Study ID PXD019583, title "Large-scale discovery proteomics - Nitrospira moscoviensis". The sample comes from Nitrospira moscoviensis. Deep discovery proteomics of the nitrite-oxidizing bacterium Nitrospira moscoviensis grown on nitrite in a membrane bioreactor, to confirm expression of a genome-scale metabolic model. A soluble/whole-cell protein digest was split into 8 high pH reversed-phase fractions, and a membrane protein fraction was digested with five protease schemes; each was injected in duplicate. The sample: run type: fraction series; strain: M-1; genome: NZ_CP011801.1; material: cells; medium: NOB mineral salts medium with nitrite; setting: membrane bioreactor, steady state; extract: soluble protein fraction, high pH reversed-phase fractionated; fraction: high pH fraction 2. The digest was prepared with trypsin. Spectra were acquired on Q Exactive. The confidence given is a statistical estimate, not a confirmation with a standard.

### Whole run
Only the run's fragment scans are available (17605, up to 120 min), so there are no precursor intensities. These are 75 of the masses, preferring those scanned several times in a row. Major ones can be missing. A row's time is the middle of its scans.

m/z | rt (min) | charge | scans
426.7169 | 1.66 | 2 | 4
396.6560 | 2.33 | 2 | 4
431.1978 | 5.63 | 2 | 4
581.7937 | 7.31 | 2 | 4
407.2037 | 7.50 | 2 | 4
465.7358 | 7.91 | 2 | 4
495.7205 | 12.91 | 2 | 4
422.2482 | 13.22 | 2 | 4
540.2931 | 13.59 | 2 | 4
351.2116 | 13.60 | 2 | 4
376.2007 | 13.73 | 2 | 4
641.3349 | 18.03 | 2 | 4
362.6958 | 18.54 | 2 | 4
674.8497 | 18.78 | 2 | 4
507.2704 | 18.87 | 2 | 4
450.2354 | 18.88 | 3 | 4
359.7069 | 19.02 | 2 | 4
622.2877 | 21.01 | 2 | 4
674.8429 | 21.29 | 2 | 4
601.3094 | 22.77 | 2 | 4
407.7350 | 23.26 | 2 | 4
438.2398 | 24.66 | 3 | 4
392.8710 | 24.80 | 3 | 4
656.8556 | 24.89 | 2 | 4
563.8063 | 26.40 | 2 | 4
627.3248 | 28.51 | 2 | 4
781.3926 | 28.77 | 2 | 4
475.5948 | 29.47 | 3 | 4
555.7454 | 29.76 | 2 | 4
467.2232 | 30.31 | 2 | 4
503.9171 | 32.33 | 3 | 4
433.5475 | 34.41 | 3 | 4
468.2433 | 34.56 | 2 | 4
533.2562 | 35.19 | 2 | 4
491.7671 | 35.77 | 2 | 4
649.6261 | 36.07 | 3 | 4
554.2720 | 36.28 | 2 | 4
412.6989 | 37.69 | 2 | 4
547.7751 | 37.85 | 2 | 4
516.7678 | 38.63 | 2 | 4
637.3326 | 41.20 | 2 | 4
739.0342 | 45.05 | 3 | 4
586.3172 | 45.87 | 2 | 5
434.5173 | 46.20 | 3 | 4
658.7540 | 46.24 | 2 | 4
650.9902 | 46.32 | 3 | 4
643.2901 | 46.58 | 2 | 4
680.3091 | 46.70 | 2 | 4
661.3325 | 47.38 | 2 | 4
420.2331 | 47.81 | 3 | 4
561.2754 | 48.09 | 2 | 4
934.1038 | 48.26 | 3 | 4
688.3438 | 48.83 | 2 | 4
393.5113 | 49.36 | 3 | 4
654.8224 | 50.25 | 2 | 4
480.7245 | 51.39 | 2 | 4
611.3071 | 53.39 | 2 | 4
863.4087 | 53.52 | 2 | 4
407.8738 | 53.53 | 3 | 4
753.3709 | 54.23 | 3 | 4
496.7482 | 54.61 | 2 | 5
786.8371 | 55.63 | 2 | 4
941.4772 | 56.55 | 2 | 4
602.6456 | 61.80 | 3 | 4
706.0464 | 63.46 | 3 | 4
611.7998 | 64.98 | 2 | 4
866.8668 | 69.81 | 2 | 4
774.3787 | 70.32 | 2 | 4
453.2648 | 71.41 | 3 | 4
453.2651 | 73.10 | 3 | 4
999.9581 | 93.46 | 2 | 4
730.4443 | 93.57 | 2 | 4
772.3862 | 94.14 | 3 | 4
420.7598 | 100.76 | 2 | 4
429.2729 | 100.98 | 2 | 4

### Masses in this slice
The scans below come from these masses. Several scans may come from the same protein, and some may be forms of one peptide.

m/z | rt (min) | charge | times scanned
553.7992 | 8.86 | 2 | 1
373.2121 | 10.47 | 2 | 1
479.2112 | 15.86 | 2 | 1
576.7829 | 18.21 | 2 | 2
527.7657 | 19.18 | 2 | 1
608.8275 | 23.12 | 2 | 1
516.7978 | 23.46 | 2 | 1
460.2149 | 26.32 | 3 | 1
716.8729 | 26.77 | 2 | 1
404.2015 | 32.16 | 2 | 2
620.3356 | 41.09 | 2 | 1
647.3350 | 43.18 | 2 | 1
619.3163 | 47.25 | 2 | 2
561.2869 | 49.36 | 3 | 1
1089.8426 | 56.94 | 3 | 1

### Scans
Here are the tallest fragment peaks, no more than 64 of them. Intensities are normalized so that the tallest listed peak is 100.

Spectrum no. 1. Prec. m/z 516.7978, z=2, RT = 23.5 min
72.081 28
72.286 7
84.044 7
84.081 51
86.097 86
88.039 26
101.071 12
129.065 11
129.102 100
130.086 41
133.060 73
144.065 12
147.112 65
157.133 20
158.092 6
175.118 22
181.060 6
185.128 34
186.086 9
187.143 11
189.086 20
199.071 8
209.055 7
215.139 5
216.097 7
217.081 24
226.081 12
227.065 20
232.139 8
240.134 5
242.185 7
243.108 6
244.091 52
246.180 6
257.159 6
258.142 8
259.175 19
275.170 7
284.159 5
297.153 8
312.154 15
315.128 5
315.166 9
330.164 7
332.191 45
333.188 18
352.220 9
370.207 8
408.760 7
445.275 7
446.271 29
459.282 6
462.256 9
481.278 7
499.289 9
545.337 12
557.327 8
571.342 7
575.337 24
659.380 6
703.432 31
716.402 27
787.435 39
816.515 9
Putative peptide: DTIKIESVK
ID confidence: 99%
Fragment ions:
ion	m/z
y1+	147.112
y2+	246.180
y4+	462.256
y5+	575.337
y6+	703.432
y6++	352.220
y7+	816.515
y7++	408.760
y8++	459.282
b2+	217.081
b3+	330.164
b5+	571.342
y1-H2O+	129.102
y1-NH3+	130.086
y5-H2O+	557.327
b2-H2O+	199.071
b3-H2O+	312.154
a1+	88.039
a2+	189.086
imm(V)	72.081
imm(E-H2O)	84.044
imm(K-NH3)	84.081
imm(L/I)	86.097
Further peaks fit a co-eluting peptide: DQAGNVITGR [z=2] - y1+ 175.118, y2+ 232.139, b2+ 244.091, b3+ 315.128, y3+ 333.188, y4+ 446.271, y5+ 545.337, y6+ 659.380, y7+ 716.402, y8+ 787.435

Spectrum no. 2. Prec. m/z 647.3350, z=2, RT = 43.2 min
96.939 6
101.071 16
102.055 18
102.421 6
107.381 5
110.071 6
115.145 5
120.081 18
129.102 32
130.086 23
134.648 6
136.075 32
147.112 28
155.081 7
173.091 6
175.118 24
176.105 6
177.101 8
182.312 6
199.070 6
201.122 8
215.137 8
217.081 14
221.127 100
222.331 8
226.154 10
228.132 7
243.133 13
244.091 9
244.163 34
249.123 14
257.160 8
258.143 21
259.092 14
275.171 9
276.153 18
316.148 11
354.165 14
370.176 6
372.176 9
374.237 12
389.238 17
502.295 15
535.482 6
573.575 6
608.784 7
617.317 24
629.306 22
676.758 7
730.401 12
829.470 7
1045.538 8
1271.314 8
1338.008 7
Putative peptide: TFSEVLN[Deamidated]QVQK
ID confidence: 98%
Fragment ions:
ion	m/z
y1+	147.112
y2+	275.171
y3+	374.237
y4+	502.295
y5+	617.317
y6+	730.401
y7+	829.470
y9+	1045.538
b2+	249.123
y1-H2O+	129.102
y1-NH3+	130.086
y2-H2O+	257.160
y2-NH3+	258.143
a2+	221.127
internal SEV	316.148
imm(Q)	101.071
imm(E)	102.055
imm(F)	120.081

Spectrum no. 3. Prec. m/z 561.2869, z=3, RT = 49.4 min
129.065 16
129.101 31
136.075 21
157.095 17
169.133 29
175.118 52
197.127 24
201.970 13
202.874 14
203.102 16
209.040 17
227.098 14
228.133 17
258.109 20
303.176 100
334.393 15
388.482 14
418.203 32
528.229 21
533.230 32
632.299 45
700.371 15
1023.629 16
Putative peptide: AAQEQPVLNVVDDQR
ID confidence: 90%
Fragment ions:
ion	m/z
y1+	175.118
y2+	303.176
y3+	418.203
y4+	533.230
y5+	632.299
internal PV-CO	169.133
internal PV	197.127
internal LN	228.133
internal QE	258.109

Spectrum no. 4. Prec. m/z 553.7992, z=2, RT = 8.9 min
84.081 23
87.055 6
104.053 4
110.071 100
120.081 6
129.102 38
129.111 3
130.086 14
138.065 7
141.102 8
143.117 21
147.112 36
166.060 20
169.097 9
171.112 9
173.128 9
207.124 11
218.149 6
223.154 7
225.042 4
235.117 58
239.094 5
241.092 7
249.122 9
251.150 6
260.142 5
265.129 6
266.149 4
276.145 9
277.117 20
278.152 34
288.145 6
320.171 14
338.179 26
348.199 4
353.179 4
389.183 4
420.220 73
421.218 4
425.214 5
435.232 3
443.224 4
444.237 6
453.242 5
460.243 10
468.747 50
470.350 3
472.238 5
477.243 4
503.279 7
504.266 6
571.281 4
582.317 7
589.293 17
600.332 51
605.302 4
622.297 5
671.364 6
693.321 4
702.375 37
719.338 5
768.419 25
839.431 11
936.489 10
Putative peptide: VAPHIEQNAK
ID confidence: 99%
Fragment ions:
ion	m/z
y1+	147.112
y2+	218.149
y4+	460.243
y5+	589.293
y6+	702.375
y7+	839.431
y7++	420.220
y8+	936.489
y8++	468.747
y9++	504.266
b2+	171.112
y1-H2O+	129.102
y1-NH3+	130.086
y4-NH3+	443.224
y5-H2O+	571.281
b9-NH3++	472.238
a2+	143.117
internal AP-CO	141.102
internal AP	169.097
internal PH-CO	207.124
internal HI-CO	223.154
internal PH	235.117
internal HI	251.150
internal PHI	348.199
internal PHIE	477.243
internal PHIEQ	605.302
imm(K-NH3)	84.081
imm(N)	87.055
imm(H)	110.071
Further peaks fit a co-eluting peptide: TVHPAPPASTK [z=2] - b3+ 338.179, b4+ 435.232, y5+ 503.279, y6+ 600.332, y8+ 768.419

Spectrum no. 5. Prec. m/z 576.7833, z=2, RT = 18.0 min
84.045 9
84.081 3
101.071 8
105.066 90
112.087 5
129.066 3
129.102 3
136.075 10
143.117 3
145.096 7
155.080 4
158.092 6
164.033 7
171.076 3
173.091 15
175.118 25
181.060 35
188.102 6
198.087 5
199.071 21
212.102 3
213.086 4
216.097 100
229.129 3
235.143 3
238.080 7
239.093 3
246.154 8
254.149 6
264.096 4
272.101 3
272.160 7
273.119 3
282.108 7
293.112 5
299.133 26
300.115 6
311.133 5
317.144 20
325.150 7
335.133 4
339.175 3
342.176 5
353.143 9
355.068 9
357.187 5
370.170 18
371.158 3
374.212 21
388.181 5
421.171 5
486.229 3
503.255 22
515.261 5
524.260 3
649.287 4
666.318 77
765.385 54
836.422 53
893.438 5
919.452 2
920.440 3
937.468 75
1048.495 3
Putative peptide: SQTAVYEQAR
ID confidence: 99%
Fragment ions:
ion	m/z
y1+	175.118
y2+	246.154
y3+	374.212
y4+	503.255
y5+	666.318
y6+	765.385
y7+	836.422
y8+	937.468
b2+	216.097
b3+	317.144
b4+	388.181
y1-NH3+	158.092
y2-NH3+	229.129
y3-NH3+	357.187
y4-NH3+	486.229
y5-NH3+	649.287
y5-NH3++	325.150
y8-H2O+	919.452
y8-NH3+	920.440
y9-NH3+	1048.495
y9-H2O++	524.260
b2-H2O+	198.087
b2-NH3+	199.071
b3-H2O+	299.133
b3-NH3+	300.115
b4-H2O+	370.170
b4-NH3+	371.158
a2+	188.102
internal TA-CO	145.096
internal TA-H2O	155.080
internal TA	173.091
internal TAV-H2O	254.149
internal TAV	272.160
internal YE	293.112
internal YEQ	421.171
imm(E-H2O)	84.045
imm(Q)	101.071
imm(R-NH3)	112.087
imm(Y)	136.075

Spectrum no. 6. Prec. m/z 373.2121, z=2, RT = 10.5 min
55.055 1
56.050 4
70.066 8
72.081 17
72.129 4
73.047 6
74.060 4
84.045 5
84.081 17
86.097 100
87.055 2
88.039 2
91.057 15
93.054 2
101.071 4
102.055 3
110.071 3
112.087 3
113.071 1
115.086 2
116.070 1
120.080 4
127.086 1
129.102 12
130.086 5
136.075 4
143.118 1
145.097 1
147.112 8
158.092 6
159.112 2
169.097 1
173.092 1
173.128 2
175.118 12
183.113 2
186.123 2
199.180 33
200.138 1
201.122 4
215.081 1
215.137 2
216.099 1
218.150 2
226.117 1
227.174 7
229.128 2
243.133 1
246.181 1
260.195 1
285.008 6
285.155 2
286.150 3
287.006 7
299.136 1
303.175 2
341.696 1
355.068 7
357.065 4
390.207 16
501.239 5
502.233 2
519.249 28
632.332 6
Putative peptide: LLESGAR
ID confidence: 90%
Runners-up: LIEGSAR (5%)
Different peptides fit this precursor.
Fragment ions (best match):
ion	m/z
y1+	175.118
y3+	303.175
y4+	390.207
y5+	519.249
y6+	632.332
b2+	227.174
y1-NH3+	158.092
y2-NH3+	229.128
y3-NH3+	286.150
y5-H2O+	501.239
a2+	199.180
internal LE-CO	215.137
internal LE	243.133
imm(E-H2O)	84.045
imm(L/I)	86.097
imm(E)	102.055
imm(R-NH3)	112.087

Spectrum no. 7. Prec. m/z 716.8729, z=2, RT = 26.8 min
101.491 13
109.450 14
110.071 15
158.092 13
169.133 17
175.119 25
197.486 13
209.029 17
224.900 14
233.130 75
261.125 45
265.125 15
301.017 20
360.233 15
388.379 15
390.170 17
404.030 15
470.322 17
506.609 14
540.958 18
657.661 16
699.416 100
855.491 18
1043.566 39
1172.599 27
Putative peptide: M[Oxidation]IESTGVPIEGKR
ID confidence: 99%
Fragment ions:
ion	m/z
y1+	175.119
y3+	360.233
y6+	699.416
y8+	855.491
y10+	1043.566
y11+	1172.599
b2+	261.125
b3+	390.170
y1-NH3+	158.092
a2+	233.130

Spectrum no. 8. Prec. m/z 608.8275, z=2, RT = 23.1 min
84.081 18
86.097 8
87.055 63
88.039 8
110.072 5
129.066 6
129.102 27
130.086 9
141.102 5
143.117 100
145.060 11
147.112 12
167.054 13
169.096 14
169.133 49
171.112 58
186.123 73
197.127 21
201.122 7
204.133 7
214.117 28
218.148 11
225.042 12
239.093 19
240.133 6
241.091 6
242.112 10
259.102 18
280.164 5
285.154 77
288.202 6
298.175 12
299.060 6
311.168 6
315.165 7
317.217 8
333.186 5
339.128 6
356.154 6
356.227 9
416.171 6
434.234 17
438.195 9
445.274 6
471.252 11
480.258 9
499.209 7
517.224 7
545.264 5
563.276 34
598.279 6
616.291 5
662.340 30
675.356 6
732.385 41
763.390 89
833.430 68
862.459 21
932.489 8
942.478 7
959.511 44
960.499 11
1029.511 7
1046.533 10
Putative peptide: AVNVTGTEQVAK
ID confidence: 99%
Fragment ions:
ion	m/z
y1+	147.112
y2+	218.148
y3+	317.217
y4+	445.274
y6+	675.356
y7+	732.385
y8+	833.430
y9+	932.489
y10+	1046.533
b2+	171.112
b3+	285.154
y1-H2O+	129.102
y1-NH3+	130.086
y2-NH3+	201.122
y10-NH3+	1029.511
a2+	143.117
internal NVT	315.165
imm(K-NH3)	84.081
imm(N)	87.055
Further peaks fit a co-eluting peptide: SGNPVTVETTGR [z=2] - b2+ 145.060, b3+ 259.102, y3+ 333.186, b4+ 356.154, y4+ 434.234, y5+ 563.276, y6+ 662.340, y7+ 763.390, y8+ 862.459, y9+ 959.511

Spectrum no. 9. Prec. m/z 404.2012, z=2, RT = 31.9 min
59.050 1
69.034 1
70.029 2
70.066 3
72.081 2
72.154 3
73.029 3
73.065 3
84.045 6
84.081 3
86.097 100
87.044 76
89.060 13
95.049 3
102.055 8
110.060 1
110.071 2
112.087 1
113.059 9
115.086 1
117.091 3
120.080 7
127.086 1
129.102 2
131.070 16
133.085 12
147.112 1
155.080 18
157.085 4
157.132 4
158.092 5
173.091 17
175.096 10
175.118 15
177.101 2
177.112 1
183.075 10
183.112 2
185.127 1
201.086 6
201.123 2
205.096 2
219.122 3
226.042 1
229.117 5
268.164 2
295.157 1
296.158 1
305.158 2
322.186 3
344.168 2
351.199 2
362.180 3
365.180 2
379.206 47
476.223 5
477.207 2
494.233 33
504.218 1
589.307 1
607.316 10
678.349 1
Putative peptide: EALDGFR
ID confidence: 99%
Fragment ions:
ion	m/z
y1+	175.118
y2+	322.186
y3+	379.206
y4+	494.233
y5+	607.316
y6+	678.349
b2+	201.086
y1-NH3+	158.092
y2-NH3+	305.158
y3-NH3+	362.180
y4-H2O+	476.223
y4-NH3+	477.207
y5-H2O+	589.307
y5-H2O++	295.157
b2-H2O+	183.075
b3-H2O+	296.158
a1+	102.055
a2+	173.091
internal AL-CO	157.132
internal GF-CO	177.101
internal AL	185.127
internal LD-CO	201.123
internal GF	205.096
internal LD	229.117
imm(E-H2O)	84.045
imm(L/I)	86.097
imm(R-NH3)	112.087
imm(F)	120.080

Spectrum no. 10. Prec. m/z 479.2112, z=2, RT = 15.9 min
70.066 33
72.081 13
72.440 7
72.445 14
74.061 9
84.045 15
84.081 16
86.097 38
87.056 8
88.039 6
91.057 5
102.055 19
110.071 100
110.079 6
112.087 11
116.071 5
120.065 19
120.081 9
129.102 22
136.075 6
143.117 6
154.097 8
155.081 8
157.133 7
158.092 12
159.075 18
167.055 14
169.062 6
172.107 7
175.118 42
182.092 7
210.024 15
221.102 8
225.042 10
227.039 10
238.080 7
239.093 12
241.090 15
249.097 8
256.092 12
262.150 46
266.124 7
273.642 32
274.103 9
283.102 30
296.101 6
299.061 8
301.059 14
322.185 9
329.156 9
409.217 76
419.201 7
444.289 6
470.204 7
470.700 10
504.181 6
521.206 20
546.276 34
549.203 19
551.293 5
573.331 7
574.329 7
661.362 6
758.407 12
Putative peptide: [Gln->pyro-Glu]-QGNEHFSR
ID confidence: 99%
Fragment ions:
ion	m/z
y1+	175.118
y2+	262.150
y3+	409.217
y4+	546.276
y4++	273.642
b2+	169.062
b3+	283.102
b5+	549.203
y1-NH3+	158.092
y5-H2O++	329.156
a1+	84.045
a5+	521.206
p-H2O++	470.204
p-NH3++	470.700
imm(N)	87.056
imm(E)	102.055
imm(H)	110.071
imm(R-NH3)	112.087
imm(F)	120.081

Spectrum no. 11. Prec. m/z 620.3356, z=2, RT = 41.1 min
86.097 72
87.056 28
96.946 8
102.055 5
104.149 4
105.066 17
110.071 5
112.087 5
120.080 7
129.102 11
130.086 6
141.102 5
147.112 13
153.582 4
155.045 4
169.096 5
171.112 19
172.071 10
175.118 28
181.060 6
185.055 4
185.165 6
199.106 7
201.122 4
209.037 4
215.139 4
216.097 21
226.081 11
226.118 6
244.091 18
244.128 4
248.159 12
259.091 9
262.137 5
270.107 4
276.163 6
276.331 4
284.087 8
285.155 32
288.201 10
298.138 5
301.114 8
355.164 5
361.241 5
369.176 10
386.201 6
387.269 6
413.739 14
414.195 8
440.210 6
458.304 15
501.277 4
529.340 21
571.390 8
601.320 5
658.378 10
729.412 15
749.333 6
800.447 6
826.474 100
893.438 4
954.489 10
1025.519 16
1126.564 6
Putative peptide: LGNEPAEAAVLR
ID confidence: 99%
Fragment ions:
ion	m/z
y1+	175.118
y2+	288.201
y3+	387.269
y4+	458.304
y5+	529.340
y6+	658.378
y7+	729.412
y8+	826.474
y8++	413.739
y11+	1126.564
b2+	171.112
b3+	285.155
b4+	414.195
a4+	386.201
internal PA-CO	141.102
internal PA	169.096
internal GN	172.071
internal NE-CO	216.097
internal NE-H2O	226.081
internal NE	244.091
internal EPA	298.138
internal GNE	301.114
internal PAEA	369.176
internal PAEAA	440.210
imm(L/I)	86.097
imm(N)	87.056
imm(E)	102.055
imm(R-NH3)	112.087

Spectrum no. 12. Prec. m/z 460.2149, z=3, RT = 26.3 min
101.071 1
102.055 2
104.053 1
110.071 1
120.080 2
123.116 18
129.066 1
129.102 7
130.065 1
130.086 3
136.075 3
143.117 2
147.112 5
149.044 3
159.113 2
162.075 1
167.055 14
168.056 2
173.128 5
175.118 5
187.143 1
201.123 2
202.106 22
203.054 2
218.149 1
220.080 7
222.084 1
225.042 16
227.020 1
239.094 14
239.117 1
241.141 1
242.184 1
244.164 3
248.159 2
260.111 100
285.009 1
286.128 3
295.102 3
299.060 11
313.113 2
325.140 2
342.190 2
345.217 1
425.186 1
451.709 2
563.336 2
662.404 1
Putative peptide: unknown

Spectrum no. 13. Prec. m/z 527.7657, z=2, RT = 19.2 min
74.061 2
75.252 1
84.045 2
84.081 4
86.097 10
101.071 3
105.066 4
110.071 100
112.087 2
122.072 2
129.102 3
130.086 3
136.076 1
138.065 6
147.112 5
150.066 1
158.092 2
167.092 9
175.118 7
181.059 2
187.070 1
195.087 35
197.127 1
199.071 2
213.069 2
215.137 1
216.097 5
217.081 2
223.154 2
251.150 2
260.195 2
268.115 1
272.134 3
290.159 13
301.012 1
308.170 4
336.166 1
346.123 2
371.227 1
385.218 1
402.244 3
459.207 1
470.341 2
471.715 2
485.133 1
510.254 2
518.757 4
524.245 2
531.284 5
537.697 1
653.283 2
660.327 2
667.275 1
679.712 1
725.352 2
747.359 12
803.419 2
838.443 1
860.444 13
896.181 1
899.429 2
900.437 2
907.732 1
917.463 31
Putative peptide: HGLSEELNR
ID confidence: 99%
Fragment ions:
ion	m/z
y1+	175.118
y3+	402.244
y4+	531.284
y5+	660.327
y6+	747.359
y7+	860.444
y8+	917.463
b2+	195.087
b3+	308.170
b5+	524.245
b6+	653.283
y1-NH3+	158.092
y2-NH3+	272.134
y3-NH3+	385.218
y8-NH3+	900.437
b3-H2O+	290.159
a2+	167.092
p-H2O++	518.757
internal SE-H2O	199.071
internal SE	217.081
internal SEE	346.123
internal LSEE	459.207
imm(E-H2O)	84.045
imm(L/I)	86.097
imm(H)	110.071
imm(R-NH3)	112.087

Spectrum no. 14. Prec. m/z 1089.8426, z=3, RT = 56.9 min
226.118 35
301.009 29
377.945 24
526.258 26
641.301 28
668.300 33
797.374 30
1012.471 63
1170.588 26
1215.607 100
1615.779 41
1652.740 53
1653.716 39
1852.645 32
Putative peptide: LPDEARN[Deamidated]GSAPQASAADPSSEPSLESDAQLQK
ID confidence: 55%
Fragment ions:
ion	m/z
y11+	1215.607
y15+	1615.779
b5+	526.258
b7+	797.374
b10+	1012.471
b17+	1652.740
internal PQ	226.118

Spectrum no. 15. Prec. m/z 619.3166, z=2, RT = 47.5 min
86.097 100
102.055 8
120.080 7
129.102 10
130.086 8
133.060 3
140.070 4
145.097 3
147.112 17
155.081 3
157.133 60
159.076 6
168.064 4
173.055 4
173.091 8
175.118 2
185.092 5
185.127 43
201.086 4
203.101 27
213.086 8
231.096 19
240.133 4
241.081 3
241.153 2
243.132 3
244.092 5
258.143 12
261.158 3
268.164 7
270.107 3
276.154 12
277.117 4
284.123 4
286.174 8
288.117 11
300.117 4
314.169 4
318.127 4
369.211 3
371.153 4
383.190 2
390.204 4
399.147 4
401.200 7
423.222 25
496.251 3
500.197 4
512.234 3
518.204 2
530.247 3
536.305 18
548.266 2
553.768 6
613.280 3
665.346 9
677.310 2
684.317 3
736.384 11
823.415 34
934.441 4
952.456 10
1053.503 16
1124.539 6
Putative peptide: LATESAELFEK
ID confidence: 99%
Fragment ions:
ion	m/z
y1+	147.112
y2+	276.154
y3+	423.222
y4+	536.305
y5+	665.346
y6+	736.384
y7+	823.415
y8+	952.456
y9+	1053.503
y10+	1124.539
b2+	185.127
b3+	286.174
y1-H2O+	129.102
y1-NH3+	130.086
y2-H2O+	258.143
y8-H2O+	934.441
y10-H2O++	553.768
b3-H2O+	268.164
b7-H2O+	684.317
a2+	157.133
internal AT-CO	145.097
internal AT-H2O	155.081
internal SA	159.076
internal AT	173.091
internal AE	201.086
internal TE-CO	203.101
internal TE-H2O	213.086
internal TE	231.096
internal EL	243.132
internal LF	261.158
internal ESA-H2O	270.107
internal FE	277.117
internal ESA	288.117
internal TES-H2O	300.117
internal AEL	314.169
internal TES	318.127
internal SAEL	401.200
imm(L/I)	86.097
imm(E)	102.055
imm(F)	120.080

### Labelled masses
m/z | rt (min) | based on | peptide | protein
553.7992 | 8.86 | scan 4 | VAPHIEQNAK | SGNH hydrolase-type esterase domain-containing protein (A0A0K2G773)
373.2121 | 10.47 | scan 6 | LLESGAR | precorrin-2 dehydrogenase (A0A0K2GB39)
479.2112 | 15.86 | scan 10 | [Gln->pyro-Glu]-QGNEHFSR | Uncharacterized protein (A0A0K2G9X2)
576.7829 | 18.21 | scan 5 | SQTAVYEQAR | SGNH hydrolase-type esterase domain-containing protein (A0A0K2G773)
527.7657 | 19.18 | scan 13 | HGLSEELNR | Uncharacterized protein (A0A0K2G9X2)
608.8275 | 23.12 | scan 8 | AVNVTGTEQVAK | rfbD
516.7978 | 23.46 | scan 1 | DTIKIESVK | ctpA
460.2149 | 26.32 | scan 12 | unlabelled | -
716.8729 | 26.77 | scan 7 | M[Oxidation]IESTGVPIEGKR | folD
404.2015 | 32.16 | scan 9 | EALDGFR | precorrin-2 dehydrogenase (A0A0K2GB39)
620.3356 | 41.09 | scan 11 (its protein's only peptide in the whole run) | LGNEPAEAAVLR | Uncharacterized protein (A0A0K2GE28) (rests on one peptide)
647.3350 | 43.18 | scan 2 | TFSEVLN[Deamidated]QVQK | ctpA
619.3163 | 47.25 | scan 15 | LATESAELFEK | folD
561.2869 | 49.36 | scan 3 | AAQEQPVLNVVDDQR | rfbD
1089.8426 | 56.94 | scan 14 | LPDEARN[Deamidated]GSAPQASAADPSSEPSLESDAQLQK (uncertain) | ctpA, if the peptide is right

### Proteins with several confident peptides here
- Scans 1 and 2: 2 peptides of Carboxy-terminal-processing protease (ctpA, A0A0K2GG72). These scans cover residues 45-55 and 185-193 of its 442 residues. Scan 14 may belong here too.
- Scans 3 and 8: 2 peptides of dTDP-4-dehydrorhamnose reductase (rfbD, A0A0K2GG00). These scans cover residues 73-84 and 163-177 of its 283 residues.
- Scans 4 and 5: 2 peptides of SGNH hydrolase-type esterase domain-containing protein (NITMOv2_0347, A0A0K2G773). These scans cover residues 256-265 and 322-331 of its 397 residues.
- Scans 6 and 9: 2 peptides of precorrin-2 dehydrogenase (NITMOv2_1745, A0A0K2GB39). These scans cover residues 34-40 and 185-191 of its 217 residues.
- Scans 7 and 15: 2 peptides of Bifunctional protein FolD (folD, A0A0K2G8C4). These scans cover residues 19-29 and 149-161 of its 286 residues.
- Scans 10 and 13: 2 peptides of Uncharacterized protein (NITMOv2_1320, A0A0K2G9X2). These scans cover residues 5-21 of its 274 residues.